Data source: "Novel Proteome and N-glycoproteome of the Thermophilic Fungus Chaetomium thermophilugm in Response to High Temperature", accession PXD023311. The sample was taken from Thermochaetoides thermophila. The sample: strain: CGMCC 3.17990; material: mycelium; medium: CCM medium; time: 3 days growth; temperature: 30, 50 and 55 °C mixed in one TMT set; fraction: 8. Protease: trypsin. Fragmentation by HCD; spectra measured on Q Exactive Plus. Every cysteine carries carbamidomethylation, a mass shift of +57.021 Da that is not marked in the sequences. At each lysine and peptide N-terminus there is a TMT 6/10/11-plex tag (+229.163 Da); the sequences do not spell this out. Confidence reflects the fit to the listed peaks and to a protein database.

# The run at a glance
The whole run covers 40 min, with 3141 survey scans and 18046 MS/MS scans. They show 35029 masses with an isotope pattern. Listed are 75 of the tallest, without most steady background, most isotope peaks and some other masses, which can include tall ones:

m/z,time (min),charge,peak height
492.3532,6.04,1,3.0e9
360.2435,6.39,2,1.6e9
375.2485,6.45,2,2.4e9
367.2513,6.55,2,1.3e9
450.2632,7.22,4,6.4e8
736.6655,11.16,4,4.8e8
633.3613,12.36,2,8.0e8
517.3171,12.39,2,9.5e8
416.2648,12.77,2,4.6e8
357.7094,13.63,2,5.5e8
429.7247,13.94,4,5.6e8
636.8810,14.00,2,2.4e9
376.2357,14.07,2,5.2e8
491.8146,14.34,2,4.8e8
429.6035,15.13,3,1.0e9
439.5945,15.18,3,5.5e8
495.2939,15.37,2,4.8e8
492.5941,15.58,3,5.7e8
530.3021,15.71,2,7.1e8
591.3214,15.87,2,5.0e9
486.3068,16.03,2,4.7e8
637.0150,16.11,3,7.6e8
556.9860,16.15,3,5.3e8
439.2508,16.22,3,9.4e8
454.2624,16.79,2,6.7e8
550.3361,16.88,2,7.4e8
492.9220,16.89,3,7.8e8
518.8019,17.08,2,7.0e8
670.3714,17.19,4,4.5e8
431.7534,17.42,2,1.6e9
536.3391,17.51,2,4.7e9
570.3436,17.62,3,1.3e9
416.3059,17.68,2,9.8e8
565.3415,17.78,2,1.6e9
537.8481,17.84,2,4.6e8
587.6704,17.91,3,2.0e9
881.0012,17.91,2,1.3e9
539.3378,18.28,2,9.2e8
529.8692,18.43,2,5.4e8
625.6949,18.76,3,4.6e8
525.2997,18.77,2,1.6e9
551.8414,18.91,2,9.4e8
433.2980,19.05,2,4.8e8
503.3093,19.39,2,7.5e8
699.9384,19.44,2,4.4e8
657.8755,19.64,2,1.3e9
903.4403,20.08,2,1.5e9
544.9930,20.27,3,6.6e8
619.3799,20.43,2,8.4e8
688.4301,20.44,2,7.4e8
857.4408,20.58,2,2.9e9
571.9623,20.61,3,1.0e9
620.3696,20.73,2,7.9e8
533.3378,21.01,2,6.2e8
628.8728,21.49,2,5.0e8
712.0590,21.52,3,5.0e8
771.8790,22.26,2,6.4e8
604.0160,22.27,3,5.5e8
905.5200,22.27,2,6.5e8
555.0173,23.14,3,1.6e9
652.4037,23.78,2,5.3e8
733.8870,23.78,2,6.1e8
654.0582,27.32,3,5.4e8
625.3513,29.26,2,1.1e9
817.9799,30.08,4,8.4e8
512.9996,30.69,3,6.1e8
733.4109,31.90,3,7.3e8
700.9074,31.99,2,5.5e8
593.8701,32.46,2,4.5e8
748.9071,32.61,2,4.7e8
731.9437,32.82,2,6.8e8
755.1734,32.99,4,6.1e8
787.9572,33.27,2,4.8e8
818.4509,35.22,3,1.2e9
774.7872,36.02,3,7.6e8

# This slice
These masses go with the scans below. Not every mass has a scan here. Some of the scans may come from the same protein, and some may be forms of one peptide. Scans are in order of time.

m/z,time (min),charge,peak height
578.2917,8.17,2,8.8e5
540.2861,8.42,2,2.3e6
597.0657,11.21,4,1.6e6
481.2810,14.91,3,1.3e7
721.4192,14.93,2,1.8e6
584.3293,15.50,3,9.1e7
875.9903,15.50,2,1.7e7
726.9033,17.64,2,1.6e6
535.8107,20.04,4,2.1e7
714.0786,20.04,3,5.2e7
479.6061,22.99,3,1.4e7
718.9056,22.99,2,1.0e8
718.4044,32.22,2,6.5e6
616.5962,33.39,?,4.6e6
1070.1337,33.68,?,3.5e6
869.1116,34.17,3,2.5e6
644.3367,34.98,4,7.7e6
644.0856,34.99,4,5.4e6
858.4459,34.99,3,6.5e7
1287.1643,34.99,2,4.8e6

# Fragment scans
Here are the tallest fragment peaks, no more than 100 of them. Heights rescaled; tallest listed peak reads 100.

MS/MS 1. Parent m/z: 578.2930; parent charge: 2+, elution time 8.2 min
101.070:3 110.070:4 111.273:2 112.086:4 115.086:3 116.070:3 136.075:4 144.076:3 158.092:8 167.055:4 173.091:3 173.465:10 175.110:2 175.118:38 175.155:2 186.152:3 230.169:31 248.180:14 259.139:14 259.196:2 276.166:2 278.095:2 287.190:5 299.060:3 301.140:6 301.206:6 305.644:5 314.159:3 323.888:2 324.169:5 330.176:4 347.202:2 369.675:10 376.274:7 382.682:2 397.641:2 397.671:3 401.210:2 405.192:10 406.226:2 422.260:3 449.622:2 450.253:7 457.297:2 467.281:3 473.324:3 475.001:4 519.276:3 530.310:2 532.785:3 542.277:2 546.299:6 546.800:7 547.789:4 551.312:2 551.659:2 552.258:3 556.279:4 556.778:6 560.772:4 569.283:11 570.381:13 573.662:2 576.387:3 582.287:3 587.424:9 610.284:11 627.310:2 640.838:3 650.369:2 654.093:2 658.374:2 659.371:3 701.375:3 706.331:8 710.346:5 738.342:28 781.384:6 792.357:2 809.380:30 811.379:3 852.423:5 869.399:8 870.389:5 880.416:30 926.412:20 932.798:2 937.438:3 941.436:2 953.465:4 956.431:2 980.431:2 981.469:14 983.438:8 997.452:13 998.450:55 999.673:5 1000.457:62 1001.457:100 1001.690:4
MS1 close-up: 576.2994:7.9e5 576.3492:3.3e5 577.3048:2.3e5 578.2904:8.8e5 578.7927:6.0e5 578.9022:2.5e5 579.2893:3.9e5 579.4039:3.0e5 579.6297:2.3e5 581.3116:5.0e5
Best match: GYCQAATR - 99%
Peaks accounted for: 101.070 is imm Q; 112.086 is imm R-NH3; 136.075 is imm Y; 158.092 is y1-NH3; 175.118 is y1; 230.169 is cleaved tag; 259.139 is y2-NH3; 259.196 is a1; 276.166 is y2; 287.190 is b1; 330.176 is y3-NH3; 347.202 is y3; 401.210 is y4-NH3; 422.260 is a2; 450.253 is b2; 546.299 is y5; 569.283 is precursor-H2O^2+; 582.287 is a3; 610.284 is b3; 706.331 is y6; 710.346 is a4; 738.342 is b4; 781.384 is a5; 792.357 is b5-NH3; 809.380 is b5; 852.423 is a6; 869.399 is y7; 880.416 is b6; 953.465 is a7; 981.469 is b7

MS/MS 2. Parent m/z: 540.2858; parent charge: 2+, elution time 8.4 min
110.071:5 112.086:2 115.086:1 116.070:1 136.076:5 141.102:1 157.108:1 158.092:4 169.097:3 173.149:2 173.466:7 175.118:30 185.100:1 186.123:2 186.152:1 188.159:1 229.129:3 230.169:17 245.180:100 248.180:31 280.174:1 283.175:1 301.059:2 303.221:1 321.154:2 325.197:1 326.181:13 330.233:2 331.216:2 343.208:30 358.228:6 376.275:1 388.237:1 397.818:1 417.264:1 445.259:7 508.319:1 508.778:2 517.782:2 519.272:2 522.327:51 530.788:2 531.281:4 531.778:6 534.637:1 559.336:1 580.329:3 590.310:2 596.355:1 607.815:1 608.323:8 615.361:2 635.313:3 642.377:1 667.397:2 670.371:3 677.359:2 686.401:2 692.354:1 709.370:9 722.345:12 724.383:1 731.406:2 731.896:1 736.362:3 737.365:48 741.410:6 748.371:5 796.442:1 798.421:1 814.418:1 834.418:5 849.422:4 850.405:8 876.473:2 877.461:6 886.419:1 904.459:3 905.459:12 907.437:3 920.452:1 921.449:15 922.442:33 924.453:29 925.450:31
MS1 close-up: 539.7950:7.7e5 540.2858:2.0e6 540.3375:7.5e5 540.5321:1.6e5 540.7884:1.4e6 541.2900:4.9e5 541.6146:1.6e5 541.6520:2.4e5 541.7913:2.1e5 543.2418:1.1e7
Best match: QSYEPAR - 99%
Peaks accounted for: 112.086 is imm R-NH3; 136.076 is imm Y; 157.108 is y1-H2O; 158.092 is y1-NH3; 175.118 is y1; 229.129 is y2-NH3; 230.169 is cleaved tag; 325.197 is y3-H2O; 326.181 is y3-NH3; 330.233 is a1; 343.208 is y3; 358.228 is b1; 417.264 is a2; 445.259 is b2; 531.281 is precursor-H2O^2+; 531.778 is precursor-NH3^2+; 580.329 is a3; 590.310 is b3-H2O; 608.323 is b3; 635.313 is y5; 709.370 is a4; 722.345 is y6; 737.365 is b4; 834.418 is b5; 877.461 is a6; 905.459 is b6

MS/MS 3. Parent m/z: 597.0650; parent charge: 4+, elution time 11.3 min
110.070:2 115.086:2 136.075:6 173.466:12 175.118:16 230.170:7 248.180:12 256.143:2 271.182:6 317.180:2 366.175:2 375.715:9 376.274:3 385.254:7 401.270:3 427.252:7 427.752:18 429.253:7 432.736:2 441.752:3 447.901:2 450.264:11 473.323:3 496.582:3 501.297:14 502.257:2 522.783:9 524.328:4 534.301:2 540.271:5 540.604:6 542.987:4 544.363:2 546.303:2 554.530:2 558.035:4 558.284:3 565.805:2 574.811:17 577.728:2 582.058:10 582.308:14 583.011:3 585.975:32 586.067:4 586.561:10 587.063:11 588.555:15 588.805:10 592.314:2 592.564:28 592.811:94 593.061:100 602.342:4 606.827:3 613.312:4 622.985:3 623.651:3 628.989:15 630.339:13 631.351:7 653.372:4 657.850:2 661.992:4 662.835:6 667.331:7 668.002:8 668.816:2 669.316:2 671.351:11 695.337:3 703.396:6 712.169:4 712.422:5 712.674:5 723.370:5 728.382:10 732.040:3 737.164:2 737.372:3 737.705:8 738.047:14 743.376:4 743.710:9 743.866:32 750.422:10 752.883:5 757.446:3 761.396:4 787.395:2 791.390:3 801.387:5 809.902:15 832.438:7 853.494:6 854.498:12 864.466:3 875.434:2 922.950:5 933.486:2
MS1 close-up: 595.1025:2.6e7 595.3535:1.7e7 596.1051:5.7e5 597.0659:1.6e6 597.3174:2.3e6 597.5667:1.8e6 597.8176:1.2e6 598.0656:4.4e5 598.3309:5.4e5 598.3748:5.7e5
Best match: RDELRPSEEYNPERPIR - 99%
Peaks accounted for: 136.075 is imm Y; 175.118 is y1; 230.170 is cleaved tag; 271.182 is y4^2+; 375.715 is y6-NH3^2+; 385.254 is y3; 432.736 is y7-NH3^2+; 441.752 is b5-NH3^2+; 447.901 is b9^3+; 450.264 is b5^2+; 501.297 is b2; 502.257 is b10^3+; 522.783 is y8^2+; 524.328 is y4-NH3; 540.271 is b11^3+; 540.604 is b11^3+ iso1; 585.975 is y14^3+; 592.564 is precursor-H2O^4+; 592.811 is precursor-NH3^4+; 593.061 is precursor-NH3^4+ iso1; 602.342 is a3; 606.827 is b8^2+; 613.312 is b3-NH3; 628.989 is y15^3+; 630.339 is b3; 653.372 is y5-NH3; 662.835 is b9-NH3^2+; 667.331 is y16^3+; 671.351 is b9^2+; 695.337 is y11^2+; 743.866 is y12^2+; 750.422 is y6-NH3; 752.883 is b10^2+; 801.387 is b11-NH3^2+; 809.902 is b11^2+; 864.466 is y7-NH3; 922.950 is b13^2+

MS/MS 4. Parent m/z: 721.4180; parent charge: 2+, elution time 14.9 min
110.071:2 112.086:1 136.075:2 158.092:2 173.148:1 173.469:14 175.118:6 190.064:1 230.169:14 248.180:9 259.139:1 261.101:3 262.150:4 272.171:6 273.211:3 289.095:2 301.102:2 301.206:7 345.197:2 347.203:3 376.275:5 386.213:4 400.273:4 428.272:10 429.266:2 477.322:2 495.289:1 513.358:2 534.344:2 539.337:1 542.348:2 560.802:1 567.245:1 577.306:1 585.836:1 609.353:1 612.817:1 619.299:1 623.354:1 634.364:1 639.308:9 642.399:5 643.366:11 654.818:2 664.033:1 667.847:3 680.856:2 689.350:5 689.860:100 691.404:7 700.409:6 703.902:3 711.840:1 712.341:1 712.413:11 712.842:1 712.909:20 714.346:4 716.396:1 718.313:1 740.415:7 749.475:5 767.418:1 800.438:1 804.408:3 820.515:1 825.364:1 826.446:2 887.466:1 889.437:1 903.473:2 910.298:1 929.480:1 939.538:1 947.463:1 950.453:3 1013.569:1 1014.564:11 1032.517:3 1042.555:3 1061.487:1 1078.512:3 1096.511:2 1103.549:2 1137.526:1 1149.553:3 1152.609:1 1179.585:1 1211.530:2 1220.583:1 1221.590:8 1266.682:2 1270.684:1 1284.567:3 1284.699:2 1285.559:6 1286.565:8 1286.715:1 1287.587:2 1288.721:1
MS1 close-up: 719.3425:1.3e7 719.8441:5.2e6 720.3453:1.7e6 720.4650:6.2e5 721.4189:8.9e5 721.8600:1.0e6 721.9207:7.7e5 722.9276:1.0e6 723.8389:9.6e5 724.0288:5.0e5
Best match: AVLESVADRPR - 99%
Peaks accounted for: 112.086 is imm R-NH3; 158.092 is y1-NH3; 175.118 is y1; 230.169 is cleaved tag; 272.171 is y2; 273.211 is a1; 301.206 is b1; 400.273 is b2; 428.272 is y3; 513.358 is b3; 585.836 is b9^2+; 634.364 is b10^2+; 642.399 is b4; 712.413 is precursor-H2O^2+; 712.909 is precursor-NH3^2+; 800.438 is y7; 929.480 is y8; 1014.564 is b8; 1042.555 is y9

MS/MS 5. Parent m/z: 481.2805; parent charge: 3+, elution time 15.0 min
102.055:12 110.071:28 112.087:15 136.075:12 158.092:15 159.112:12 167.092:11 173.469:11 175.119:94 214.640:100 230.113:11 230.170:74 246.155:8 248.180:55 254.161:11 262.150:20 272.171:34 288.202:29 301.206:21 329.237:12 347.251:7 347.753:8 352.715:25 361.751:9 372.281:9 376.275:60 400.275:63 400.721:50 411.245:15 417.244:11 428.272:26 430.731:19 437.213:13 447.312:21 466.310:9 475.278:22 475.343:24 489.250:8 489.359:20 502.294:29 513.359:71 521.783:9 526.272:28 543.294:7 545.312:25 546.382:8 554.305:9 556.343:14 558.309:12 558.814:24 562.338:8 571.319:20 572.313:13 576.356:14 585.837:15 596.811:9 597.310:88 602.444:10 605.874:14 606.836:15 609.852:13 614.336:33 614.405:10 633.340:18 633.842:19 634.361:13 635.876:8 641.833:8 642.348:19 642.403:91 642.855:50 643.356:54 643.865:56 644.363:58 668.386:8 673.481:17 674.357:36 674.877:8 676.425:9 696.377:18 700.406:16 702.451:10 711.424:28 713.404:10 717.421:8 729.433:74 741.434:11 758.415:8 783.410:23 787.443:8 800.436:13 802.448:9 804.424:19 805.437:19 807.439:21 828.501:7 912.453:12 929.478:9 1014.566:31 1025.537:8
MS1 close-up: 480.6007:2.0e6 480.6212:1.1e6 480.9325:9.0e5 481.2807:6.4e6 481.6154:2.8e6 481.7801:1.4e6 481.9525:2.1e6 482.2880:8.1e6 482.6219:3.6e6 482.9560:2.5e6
Same neutral mass as scan 4, in a different charge state and at about the same time. Recurring here: scan 4's b8, b9^2+, b10^2+, y1, y2, y3, y7 and y8.
Best match: AVLESVADRPR - 99%
Peaks accounted for: 102.055 is imm E; 112.087 is imm R-NH3; 158.092 is y1-NH3; 175.119 is y1; 214.640 is y3^2+; 230.170 is cleaved tag; 254.161 is y2-H2O; 272.171 is y2; 301.206 is b1; 372.281 is a2; 400.275 is b2; 400.721 is y7^2+; 411.245 is y3-NH3; 428.272 is y3; 475.278 is precursor-H2O^3+; 513.359 is b3; 521.783 is y9^2+; 526.272 is y4-NH3; 543.294 is y4; 571.319 is y10^2+; 585.837 is b9^2+; 597.310 is y5-NH3; 614.336 is y5; 614.405 is a4; 634.361 is b10^2+; 642.403 is b4; 696.377 is y6-NH3; 711.424 is b5-H2O; 713.404 is y6; 729.433 is b5; 783.410 is y7-NH3; 800.436 is y7; 828.501 is b6; 912.453 is y8-NH3; 929.478 is y8; 1014.566 is b8; 1025.537 is y9-NH3

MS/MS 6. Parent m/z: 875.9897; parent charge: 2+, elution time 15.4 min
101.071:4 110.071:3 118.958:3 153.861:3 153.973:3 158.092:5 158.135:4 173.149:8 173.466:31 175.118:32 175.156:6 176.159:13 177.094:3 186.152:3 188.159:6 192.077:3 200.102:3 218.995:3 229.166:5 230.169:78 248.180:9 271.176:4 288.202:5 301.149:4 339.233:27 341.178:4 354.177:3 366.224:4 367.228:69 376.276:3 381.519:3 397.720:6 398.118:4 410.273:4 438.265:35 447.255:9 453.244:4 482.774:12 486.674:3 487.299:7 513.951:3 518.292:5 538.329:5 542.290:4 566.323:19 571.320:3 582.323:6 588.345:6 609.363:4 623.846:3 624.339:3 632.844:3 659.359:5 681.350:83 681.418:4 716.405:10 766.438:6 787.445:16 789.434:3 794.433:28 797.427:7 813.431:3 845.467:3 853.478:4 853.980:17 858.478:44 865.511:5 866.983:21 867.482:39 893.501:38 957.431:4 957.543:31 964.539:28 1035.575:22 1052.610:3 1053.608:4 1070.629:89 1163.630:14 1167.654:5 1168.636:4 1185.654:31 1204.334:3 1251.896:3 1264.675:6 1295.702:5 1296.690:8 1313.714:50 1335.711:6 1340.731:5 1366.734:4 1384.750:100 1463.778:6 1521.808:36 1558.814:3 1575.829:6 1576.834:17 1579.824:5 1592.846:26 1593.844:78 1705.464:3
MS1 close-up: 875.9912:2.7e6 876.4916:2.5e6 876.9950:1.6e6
Best match: HAQDLVAAQTAQLR - 99%
Peaks accounted for: 101.071 is imm Q; 110.071 is imm H; 158.092 is y1-NH3; 175.118 is y1; 200.102 is internal-AQ; 230.169 is cleaved tag; 271.176 is y2-NH3; 288.202 is y2; 301.149 is internal-AQT; 339.233 is a1; 367.228 is b1; 410.273 is a2; 438.265 is b2; 482.774 is b7^2+; 487.299 is y4; 518.292 is b8^2+; 538.329 is a3; 566.323 is b3; 571.320 is y5-NH3; 582.323 is b9^2+; 588.345 is y5; 632.844 is b10^2+; 659.359 is b11-H2O^2+; 681.350 is b4; 716.405 is y6; 766.438 is a5; 787.445 is y7; 794.433 is b5; 858.478 is y8; 865.511 is a6; 866.983 is precursor-H2O^2+; 867.482 is precursor-NH3^2+; 893.501 is b6; 957.543 is y9; 964.539 is b7; 1035.575 is b8; 1052.610 is y10-H2O; 1053.608 is y10-NH3; 1070.629 is y10; 1163.630 is b9; 1167.654 is y11-H2O; 1168.636 is y11-NH3; 1185.654 is y11; 1264.675 is b10; 1295.702 is y12-H2O; 1296.690 is y12-NH3; 1313.714 is y12; 1335.711 is b11; 1366.734 is y13-H2O; 1384.750 is y13; 1463.778 is b12

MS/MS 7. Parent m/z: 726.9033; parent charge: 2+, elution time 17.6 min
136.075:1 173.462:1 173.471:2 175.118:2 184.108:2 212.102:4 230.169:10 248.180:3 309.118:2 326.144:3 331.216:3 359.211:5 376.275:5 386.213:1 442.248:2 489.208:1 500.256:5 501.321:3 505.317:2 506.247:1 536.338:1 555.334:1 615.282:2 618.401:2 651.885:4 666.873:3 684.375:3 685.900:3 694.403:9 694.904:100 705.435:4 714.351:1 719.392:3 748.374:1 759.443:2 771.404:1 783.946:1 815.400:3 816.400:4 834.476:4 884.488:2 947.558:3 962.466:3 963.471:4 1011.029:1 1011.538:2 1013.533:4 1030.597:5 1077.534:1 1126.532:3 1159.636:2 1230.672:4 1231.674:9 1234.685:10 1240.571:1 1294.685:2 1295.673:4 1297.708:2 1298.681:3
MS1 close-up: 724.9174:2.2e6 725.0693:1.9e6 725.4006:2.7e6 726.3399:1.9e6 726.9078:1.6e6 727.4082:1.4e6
Best match: EM[Oxidation]IESLEK - 90%
Peaks accounted for: 230.169 is cleaved tag; 331.216 is a1; 359.211 is b1; 376.275 is y1; 442.248 is b2-CH4SO; 505.317 is y2; 506.247 is b2; 555.334 is b3-CH4SO; 618.401 is y3; 684.375 is b4-CH4SO; 694.904 is precursor-CH4SO^2+; 705.435 is y4; 748.374 is b4; 771.404 is b5-CH4SO; 834.476 is y5; 884.488 is b6-CH4SO; 947.558 is y6; 1013.533 is b7-CH4SO; 1030.597 is y7-CH4SO; 1077.534 is b7

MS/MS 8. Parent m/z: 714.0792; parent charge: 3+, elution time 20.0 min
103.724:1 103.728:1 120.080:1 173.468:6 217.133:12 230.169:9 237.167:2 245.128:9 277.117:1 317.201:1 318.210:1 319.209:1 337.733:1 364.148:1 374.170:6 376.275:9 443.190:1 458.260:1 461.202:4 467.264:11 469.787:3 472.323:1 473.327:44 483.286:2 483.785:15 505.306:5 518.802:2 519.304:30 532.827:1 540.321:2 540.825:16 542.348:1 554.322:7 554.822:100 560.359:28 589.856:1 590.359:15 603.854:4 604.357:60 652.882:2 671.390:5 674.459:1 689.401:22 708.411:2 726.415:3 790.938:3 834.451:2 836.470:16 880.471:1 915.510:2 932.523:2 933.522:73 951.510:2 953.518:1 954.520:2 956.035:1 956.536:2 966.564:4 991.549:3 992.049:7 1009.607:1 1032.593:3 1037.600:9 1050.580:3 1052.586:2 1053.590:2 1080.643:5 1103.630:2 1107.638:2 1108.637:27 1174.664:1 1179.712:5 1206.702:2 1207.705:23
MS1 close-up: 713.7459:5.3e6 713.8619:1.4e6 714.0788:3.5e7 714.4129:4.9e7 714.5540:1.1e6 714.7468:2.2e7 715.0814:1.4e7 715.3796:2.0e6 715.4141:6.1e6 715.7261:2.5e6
Best match: SKYEAAVPFESPK - 99%
Peaks accounted for: 120.080 is imm F; 217.133 is internal-PF-CO; 230.169 is cleaved tag; 237.167 is y2^2+; 245.128 is internal-PF; 277.117 is internal-FE; 317.201 is b1; 337.733 is b2^2+; 364.148 is internal-YEA; 374.170 is internal-PFE; 376.275 is y1; 458.260 is y6-H2O^2+; 461.202 is internal-PFES; 467.264 is y6^2+; 473.327 is y2; 483.785 is b4^2+; 519.304 is b5^2+; 542.348 is y3-H2O; 554.822 is b6^2+; 560.359 is y3; 604.357 is b7^2+; 652.882 is b8^2+; 671.390 is y4-H2O; 674.459 is b2; 689.401 is y4; 726.415 is b9^2+; 790.938 is b10^2+; 834.451 is b11^2+; 836.470 is y5; 915.510 is y6-H2O; 933.522 is y6; 966.564 is b4; 1009.607 is a5; 1032.593 is y7; 1037.600 is b5; 1080.643 is a6; 1103.630 is y8; 1108.637 is b6; 1174.664 is y9; 1179.712 is a7; 1207.705 is b7

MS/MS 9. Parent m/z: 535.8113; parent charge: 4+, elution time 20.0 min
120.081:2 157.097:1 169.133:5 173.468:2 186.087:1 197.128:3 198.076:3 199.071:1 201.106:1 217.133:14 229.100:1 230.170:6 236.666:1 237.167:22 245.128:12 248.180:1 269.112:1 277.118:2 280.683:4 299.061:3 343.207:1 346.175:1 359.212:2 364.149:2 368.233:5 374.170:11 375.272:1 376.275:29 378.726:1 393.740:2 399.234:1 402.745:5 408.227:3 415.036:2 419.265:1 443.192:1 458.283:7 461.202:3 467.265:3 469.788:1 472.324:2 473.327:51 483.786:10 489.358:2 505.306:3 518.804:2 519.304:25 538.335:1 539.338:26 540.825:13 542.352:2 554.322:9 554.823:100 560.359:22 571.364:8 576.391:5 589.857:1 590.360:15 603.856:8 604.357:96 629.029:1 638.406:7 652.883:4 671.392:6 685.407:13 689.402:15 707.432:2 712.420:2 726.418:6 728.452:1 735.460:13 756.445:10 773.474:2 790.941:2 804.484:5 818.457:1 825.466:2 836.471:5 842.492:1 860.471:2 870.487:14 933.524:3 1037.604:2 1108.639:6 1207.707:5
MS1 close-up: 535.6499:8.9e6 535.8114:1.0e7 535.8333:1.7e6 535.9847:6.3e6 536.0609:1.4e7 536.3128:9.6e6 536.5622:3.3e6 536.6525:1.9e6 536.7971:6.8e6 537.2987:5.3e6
Same neutral mass as scan 8, at another charge and at about the same time. Recurring here: scan 8's y1, y2, y2^2+, y3, y4, y5, y6 and y6^2+.
Best match: SKYEAAVPFESPK - 99%
Peaks accounted for: 120.081 is imm F; 169.133 is internal-VP-CO; 197.128 is internal-VP; 217.133 is internal-PF-CO; 230.170 is cleaved tag; 237.167 is y2^2+; 245.128 is internal-PF; 277.118 is internal-FE; 280.683 is y3^2+; 364.149 is internal-YEA; 374.170 is internal-PFE; 376.275 is y1; 419.265 is b3^2+; 461.202 is internal-PFES; 467.265 is y6^2+; 473.327 is y2; 483.786 is b4^2+; 519.304 is b5^2+; 542.352 is y3-H2O; 554.823 is b6^2+; 560.359 is y3; 604.357 is b7^2+; 652.883 is b8^2+; 671.392 is y4-H2O; 689.402 is y4; 726.418 is b9^2+; 790.941 is b10^2+; 818.457 is y5-H2O; 836.471 is y5; 933.524 is y6; 1037.604 is b5; 1108.639 is b6; 1207.707 is b7

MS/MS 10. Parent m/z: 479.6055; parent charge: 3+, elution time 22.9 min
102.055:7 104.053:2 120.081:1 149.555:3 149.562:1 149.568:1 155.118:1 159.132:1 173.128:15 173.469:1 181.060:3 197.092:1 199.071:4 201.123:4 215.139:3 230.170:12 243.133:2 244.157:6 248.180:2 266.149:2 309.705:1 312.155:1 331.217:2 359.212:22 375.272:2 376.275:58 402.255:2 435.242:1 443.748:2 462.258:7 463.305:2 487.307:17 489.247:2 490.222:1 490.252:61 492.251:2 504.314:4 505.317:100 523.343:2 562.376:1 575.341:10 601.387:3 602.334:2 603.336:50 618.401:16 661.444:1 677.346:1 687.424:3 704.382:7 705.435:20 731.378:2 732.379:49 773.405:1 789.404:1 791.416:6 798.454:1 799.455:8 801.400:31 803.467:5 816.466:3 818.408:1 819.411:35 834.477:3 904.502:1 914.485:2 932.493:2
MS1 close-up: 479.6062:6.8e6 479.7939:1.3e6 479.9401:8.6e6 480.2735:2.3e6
Against scan 7, the neutral mass is about 16.00 Da lighter. The peaks in common include scan 7's b1, y1, y2, y3, y4 and y5. Shifted by that mass: that scan's b2 to 490.252, b4 to 732.379.
Best match: EMIESLEK - 99%
Peaks accounted for: 102.055 is imm E; 104.053 is imm M; 173.128 is internal-SL-CO; 201.123 is internal-SL; 215.139 is internal-IE-CO; 230.170 is cleaved tag; 243.133 is internal-IE; 244.157 is y2-H2O^2+; 309.705 is y3^2+; 331.217 is a1; 359.212 is b1; 376.275 is y1; 462.258 is a2; 487.307 is y2-H2O; 490.252 is b2; 505.317 is y2; 575.341 is a3; 603.336 is b3; 618.401 is y3; 687.424 is y4-H2O; 704.382 is a4; 705.435 is y4; 732.379 is b4; 791.416 is a5; 801.400 is b5-H2O; 816.466 is y5-H2O; 819.411 is b5; 834.477 is y5; 904.502 is a6; 914.485 is b6-H2O; 932.493 is b6

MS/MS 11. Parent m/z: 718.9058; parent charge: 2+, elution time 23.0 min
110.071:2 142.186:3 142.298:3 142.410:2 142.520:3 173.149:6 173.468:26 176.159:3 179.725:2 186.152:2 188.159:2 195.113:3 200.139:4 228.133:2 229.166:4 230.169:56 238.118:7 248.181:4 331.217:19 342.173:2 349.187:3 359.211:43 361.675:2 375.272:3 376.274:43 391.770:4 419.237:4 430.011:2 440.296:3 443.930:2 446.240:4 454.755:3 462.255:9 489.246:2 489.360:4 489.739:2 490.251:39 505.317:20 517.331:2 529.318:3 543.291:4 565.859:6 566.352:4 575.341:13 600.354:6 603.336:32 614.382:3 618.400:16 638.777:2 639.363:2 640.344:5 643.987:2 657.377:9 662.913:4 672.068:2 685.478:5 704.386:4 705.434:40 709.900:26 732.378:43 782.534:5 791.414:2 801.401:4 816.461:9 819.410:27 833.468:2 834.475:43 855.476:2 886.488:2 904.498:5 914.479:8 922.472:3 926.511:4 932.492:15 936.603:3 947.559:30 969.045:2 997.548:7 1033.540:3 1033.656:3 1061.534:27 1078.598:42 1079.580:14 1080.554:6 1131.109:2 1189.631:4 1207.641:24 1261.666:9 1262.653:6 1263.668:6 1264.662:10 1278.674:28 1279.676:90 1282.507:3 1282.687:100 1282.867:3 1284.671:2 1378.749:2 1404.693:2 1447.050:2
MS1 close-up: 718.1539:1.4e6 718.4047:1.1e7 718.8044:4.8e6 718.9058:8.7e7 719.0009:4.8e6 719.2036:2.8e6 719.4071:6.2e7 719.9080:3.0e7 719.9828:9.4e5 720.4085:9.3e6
The same neutral mass as scan 10, in a different charge state and at about the same time. The peaks in common include scan 10's b4, b5, b6, y1, y2, y3, y4 and y5.
Best match: EMIESLEK - 99%
Peaks accounted for: 230.169 is cleaved tag; 331.217 is a1; 359.211 is b1; 376.274 is y1; 462.255 is a2; 490.251 is b2; 505.317 is y2; 575.341 is a3; 603.336 is b3; 618.400 is y3; 704.386 is a4; 705.434 is y4; 709.900 is precursor-H2O^2+; 732.378 is b4; 791.414 is a5; 801.401 is b5-H2O; 816.461 is y5-H2O; 819.410 is b5; 834.475 is y5; 904.498 is a6; 914.479 is b6-H2O; 932.492 is b6; 947.559 is y6; 1033.540 is a7; 1061.534 is b7; 1078.598 is y7
Looks chimeric with: AVEAGPTAAPSAPSAPSGGAPPPPPPPPGPPPVLK, 5+, precursor 718.60. Ions: 489.360 is y2; 529.318 is b3; 600.354 is b4; 657.377 is b5; 685.478 is y4; 782.534 is y5; 855.476 is b7; 926.511 is b8; 936.603 is y7; 997.548 is b9; 1033.656 is y8

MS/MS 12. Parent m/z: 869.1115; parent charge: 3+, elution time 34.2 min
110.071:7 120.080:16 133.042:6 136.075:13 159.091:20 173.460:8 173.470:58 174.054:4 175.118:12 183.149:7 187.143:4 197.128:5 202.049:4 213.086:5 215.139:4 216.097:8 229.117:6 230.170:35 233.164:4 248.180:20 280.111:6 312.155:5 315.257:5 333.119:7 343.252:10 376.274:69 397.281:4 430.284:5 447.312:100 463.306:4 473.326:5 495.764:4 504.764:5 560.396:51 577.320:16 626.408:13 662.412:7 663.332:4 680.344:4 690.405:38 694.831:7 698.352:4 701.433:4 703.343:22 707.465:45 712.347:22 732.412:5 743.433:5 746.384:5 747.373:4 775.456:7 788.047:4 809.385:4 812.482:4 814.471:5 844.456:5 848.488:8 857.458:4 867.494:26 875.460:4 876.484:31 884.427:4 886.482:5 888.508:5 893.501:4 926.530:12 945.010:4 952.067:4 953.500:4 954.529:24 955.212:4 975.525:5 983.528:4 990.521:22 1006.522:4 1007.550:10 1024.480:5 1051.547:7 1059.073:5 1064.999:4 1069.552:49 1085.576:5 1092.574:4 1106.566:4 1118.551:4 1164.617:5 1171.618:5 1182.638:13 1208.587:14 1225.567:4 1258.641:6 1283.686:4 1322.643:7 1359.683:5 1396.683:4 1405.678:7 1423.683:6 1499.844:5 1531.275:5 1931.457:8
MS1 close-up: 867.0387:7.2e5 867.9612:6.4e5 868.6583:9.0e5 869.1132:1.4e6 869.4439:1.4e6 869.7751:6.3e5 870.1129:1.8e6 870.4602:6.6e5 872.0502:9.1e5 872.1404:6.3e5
Best match: ISM[Oxidation]LWNW[Dioxidation]NTIDSCFIAK - 90%
Peaks accounted for: 120.080 is imm F; 133.042 is imm C(cam); 159.091 is imm W; 187.143 is internal-TI-CO; 197.128 is internal-TI-H2O; 215.139 is internal-TI; 216.097 is internal-NT; 229.117 is internal-ID; 230.170 is cleaved tag; 315.257 is a1; 333.119 is internal-NW[Dioxidation]; 343.252 is b1; 376.274 is y1; 430.284 is b2; 447.312 is y2; 560.396 is y3; 577.320 is b3; 626.408 is b4-CH4SO; 662.412 is a4; 690.405 is b4; 707.465 is y4; 812.482 is b5-CH4SO; 848.488 is a5; 867.494 is y5; 876.484 is b5; 926.530 is b6-CH4SO; 954.529 is y6; 990.521 is b6; 1051.547 is y7-H2O; 1069.552 is y7; 1164.617 is y8-H2O; 1182.638 is y8; 1208.587 is b7; 1258.641 is b8-CH4SO; 1283.686 is y9; 1322.643 is b8; 1359.683 is b9-CH4SO; 1405.678 is b9-H2O; 1423.683 is b9

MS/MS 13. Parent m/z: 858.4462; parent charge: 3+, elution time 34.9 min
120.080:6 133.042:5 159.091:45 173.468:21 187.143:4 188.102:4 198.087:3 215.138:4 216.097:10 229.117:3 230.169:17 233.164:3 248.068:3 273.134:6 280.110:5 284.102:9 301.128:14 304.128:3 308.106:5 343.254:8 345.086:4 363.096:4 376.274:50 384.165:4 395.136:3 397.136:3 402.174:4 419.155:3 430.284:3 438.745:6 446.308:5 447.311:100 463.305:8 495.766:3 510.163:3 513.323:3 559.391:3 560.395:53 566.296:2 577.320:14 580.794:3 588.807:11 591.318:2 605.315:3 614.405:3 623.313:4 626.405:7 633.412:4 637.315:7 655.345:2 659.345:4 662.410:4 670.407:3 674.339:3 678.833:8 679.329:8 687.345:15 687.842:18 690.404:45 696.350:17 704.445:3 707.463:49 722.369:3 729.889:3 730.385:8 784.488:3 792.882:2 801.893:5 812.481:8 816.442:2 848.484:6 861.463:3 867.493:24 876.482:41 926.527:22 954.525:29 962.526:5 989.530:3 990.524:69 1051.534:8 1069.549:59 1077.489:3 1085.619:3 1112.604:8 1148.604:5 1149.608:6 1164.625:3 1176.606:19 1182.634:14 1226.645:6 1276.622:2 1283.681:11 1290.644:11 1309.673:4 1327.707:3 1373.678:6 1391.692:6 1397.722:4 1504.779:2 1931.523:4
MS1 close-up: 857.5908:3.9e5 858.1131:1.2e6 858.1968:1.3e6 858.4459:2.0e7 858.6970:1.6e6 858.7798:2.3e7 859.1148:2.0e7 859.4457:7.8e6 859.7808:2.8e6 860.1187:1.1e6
Compared with scan 12, the neutral mass is about 32.00 Da lighter. Shared peaks include that scan's y2, y3, y4, y5, y6, y7, y8 and y9. Shifted by that mass: that scan's b7 to 1176.606, b8 to 1290.644, b9 to 1391.692.
Best match: ISM[Oxidation]LWNWNTIDSCFIAK - 99%
Peaks accounted for: 120.080 is imm F; 133.042 is imm C(cam); 159.091 is imm W; 187.143 is internal-TI-CO; 188.102 is internal-NT-CO; 198.087 is internal-NT-H2O; 215.138 is internal-TI; 216.097 is internal-NT; 229.117 is internal-ID; 230.169 is cleaved tag; 248.068 is internal-SC; 273.134 is internal-WN-CO; 280.110 is internal-CF-CO; 301.128 is internal-WN; 308.106 is internal-CF; 343.254 is b1; 345.086 is internal-DSC-H2O; 363.096 is internal-DSC; 376.274 is y1; 384.165 is internal-WNT-H2O; 395.136 is internal-SCF; 402.174 is internal-WNT; 430.284 is b2; 447.311 is y2; 510.163 is internal-DSCF; 513.323 is b3-CH4SO; 560.395 is y3; 577.320 is b3; 626.405 is b4-CH4SO; 662.410 is a4; 690.404 is b4; 707.463 is y4; 812.481 is b5-CH4SO; 848.484 is a5; 867.493 is y5; 876.482 is b5; 926.527 is b6-CH4SO; 954.525 is y6; 962.526 is a6; 990.524 is b6; 1051.534 is y7-H2O; 1069.549 is y7; 1112.604 is b7-CH4SO; 1148.604 is a7; 1149.608 is a7 iso1; 1164.625 is y8-H2O; 1176.606 is b7; 1182.634 is y8; 1226.645 is b8-CH4SO; 1283.681 is y9; 1290.644 is b8; 1373.678 is b9-H2O; 1391.692 is b9; 1397.722 is y10; 1504.779 is b10

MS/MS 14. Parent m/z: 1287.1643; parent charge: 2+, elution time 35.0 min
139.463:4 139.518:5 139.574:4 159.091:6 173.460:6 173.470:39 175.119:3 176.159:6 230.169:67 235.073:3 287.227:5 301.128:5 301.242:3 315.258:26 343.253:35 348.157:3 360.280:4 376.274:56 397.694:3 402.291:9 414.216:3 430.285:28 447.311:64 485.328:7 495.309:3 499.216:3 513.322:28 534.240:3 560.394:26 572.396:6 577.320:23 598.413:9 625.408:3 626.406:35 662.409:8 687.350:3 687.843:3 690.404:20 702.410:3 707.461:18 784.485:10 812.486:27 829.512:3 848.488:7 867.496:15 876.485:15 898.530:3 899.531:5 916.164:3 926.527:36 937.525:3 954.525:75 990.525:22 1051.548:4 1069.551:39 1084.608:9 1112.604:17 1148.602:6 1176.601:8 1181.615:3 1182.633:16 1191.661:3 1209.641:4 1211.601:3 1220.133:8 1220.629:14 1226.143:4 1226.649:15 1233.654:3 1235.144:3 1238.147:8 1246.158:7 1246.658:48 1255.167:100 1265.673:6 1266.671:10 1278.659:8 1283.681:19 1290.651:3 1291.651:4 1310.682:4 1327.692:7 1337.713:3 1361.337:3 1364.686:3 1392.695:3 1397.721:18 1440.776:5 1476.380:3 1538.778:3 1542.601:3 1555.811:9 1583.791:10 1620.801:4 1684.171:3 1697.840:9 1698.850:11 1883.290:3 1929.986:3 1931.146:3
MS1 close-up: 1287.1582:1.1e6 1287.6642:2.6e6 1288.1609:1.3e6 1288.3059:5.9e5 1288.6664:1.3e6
Same neutral mass as scan 13, in a different charge state and at about the same time. Shared peaks include that scan's y3, y4, y5, y6, y7, y8, y9 and y10.
Best match: ISM[Oxidation]LWNWNTIDSCFIAK - 99%
Peaks accounted for: 159.091 is imm W; 230.169 is cleaved tag; 235.073 is internal-SM[Oxidation]; 301.128 is internal-WN; 315.258 is a1; 343.253 is b1; 348.157 is internal-SM[Oxidation]L; 376.274 is y1; 402.291 is a2; 430.285 is b2; 447.311 is y2; 513.322 is b3-CH4SO; 534.240 is internal-SM[Oxidation]LW; 560.394 is y3; 577.320 is b3; 626.406 is b4-CH4SO; 662.409 is a4; 690.404 is b4; 707.461 is y4; 812.486 is b5-CH4SO; 848.488 is a5; 867.496 is y5; 876.485 is b5; 926.527 is b6-CH4SO; 954.525 is y6; 990.525 is b6; 1051.548 is y7-H2O; 1069.551 is y7; 1112.604 is b7-CH4SO; 1148.602 is a7; 1176.601 is b7; 1182.633 is y8; 1226.649 is b8-CH4SO; 1255.167 is precursor-CH4SO^2+; 1265.673 is y9-H2O; 1278.659 is precursor-NH3^2+; 1283.681 is y9; 1290.651 is b8; 1291.651 is b8 iso1; 1327.692 is b9-CH4SO; 1397.721 is y10; 1440.776 is b10-CH4SO; 1555.811 is b11-CH4SO; 1583.791 is y11; 1697.840 is y12; 1698.850 is y12 iso1

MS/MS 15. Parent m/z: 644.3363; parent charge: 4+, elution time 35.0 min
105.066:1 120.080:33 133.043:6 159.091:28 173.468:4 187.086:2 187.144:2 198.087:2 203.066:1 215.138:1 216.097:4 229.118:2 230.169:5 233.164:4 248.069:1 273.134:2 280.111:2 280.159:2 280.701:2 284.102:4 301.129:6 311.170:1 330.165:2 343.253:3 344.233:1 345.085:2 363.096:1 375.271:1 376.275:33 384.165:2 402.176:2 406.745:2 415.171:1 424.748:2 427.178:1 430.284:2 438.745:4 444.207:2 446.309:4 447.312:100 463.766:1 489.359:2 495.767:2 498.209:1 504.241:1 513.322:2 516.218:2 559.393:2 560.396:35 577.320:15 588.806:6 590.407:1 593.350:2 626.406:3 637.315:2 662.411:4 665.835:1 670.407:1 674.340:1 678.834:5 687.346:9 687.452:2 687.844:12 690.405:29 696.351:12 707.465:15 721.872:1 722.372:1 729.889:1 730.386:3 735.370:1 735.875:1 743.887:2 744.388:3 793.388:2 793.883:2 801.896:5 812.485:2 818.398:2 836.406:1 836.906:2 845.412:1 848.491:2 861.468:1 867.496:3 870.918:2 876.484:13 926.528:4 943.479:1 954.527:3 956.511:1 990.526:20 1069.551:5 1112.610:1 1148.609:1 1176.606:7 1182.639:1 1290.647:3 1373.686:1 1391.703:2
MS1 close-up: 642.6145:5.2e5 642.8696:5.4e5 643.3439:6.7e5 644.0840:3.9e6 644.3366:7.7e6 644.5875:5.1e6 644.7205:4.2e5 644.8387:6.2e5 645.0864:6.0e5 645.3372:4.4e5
Best match: ISM[Oxidation]LWNWNTIDSCFIAK picked at isotope +1 - 99%
Peaks accounted for: 120.080 is imm F; 133.043 is imm C(cam); 159.091 is imm W; 187.144 is internal-TI-CO; 198.087 is internal-NT-H2O; 203.066 is internal-DS; 215.138 is internal-TI; 216.097 is internal-NT; 229.118 is internal-ID; 230.169 is cleaved tag; 248.069 is internal-SC; 273.134 is internal-WN-CO; 280.701 is y3^2+; 301.129 is internal-WN; 330.165 is internal-TID; 343.253 is b1; 345.085 is internal-DSC-H2O; 363.096 is internal-DSC; 376.275 is y1; 384.165 is internal-WNT-H2O; 402.176 is internal-WNT; 415.171 is internal-NWN; 430.284 is b2; 444.207 is internal-NTID; 447.312 is y2; 513.322 is b3-CH4SO; 516.218 is internal-NWNT; 560.396 is y3; 577.320 is b3; 626.406 is b4-CH4SO; 662.411 is a4; 690.405 is b4; 707.465 is y4; 812.485 is b5-CH4SO; 848.491 is a5; 867.496 is y5; 876.484 is b5; 926.528 is b6-CH4SO; 954.527 is y6; 990.526 is b6; 1069.551 is y7; 1112.610 is b7-CH4SO; 1148.609 is a7; 1176.606 is b7; 1182.639 is y8; 1290.647 is b8; 1373.686 is b9-H2O; 1391.703 is b9

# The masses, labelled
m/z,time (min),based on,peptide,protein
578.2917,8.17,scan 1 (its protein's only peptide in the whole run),GYCQAATR,Glutathione S-transferase-like protein (G0SHG9) (rests on one peptide)
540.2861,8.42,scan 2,QSYEPAR,Uncharacterized protein (G0RYX0)
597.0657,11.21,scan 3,RDELRPSEEYNPERPIR,Uncharacterized protein (G0RYX0)
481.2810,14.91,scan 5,AVLESVADRPR,Uncharacterized protein (G0RYX0)
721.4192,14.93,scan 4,AVLESVADRPR,Uncharacterized protein (G0RYX0)
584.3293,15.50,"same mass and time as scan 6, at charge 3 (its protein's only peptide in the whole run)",HAQDLVAAQTAQLR,Reticulon-like protein (G0S8M4) (rests on one peptide)
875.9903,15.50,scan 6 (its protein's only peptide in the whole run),HAQDLVAAQTAQLR,Reticulon-like protein (G0S8M4) (rests on one peptide)
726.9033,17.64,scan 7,EM[Oxidation]IESLEK,Uncharacterized protein (G0SF96)
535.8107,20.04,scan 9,SKYEAAVPFESPK,Uncharacterized protein (G0SF96)
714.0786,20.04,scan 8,SKYEAAVPFESPK,Uncharacterized protein (G0SF96)
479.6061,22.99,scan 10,EMIESLEK,Uncharacterized protein (G0SF96)
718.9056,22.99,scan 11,EMIESLEK,Uncharacterized protein (G0SF96)
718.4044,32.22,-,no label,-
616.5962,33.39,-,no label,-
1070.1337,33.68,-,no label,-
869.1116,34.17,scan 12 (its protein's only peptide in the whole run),ISM[Oxidation]LWNW[Dioxidation]NTIDSCFIAK,Copper transport protein (G0SFS9) (rests on one peptide)
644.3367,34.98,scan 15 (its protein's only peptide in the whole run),ISM[Oxidation]LWNWNTIDSCFIAK picked at isotope +1,Copper transport protein (G0SFS9) (rests on one peptide)
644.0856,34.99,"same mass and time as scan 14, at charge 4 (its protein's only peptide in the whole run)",ISM[Oxidation]LWNWNTIDSCFIAK,Copper transport protein (G0SFS9) (rests on one peptide)
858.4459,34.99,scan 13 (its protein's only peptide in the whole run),ISM[Oxidation]LWNWNTIDSCFIAK,Copper transport protein (G0SFS9) (rests on one peptide)
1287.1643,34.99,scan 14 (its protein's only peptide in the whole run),ISM[Oxidation]LWNWNTIDSCFIAK,Copper transport protein (G0SFS9) (rests on one peptide)

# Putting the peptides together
- Scans 2, 3, 4 and 5: 3 peptides of Uncharacterized protein (CTHT_0000870, G0RYX0, Chaetomium thermophilum). These scans cover residues 340-356, 453-459 and 822-832 of its 1240 residues.
- Scans 7, 8, 9, 10 and 11: 2 peptides of Uncharacterized protein (CTHT_0061270, G0SF96, Chaetomium thermophilum). These scans cover residues 50-57 and 97-109 of its 114 residues.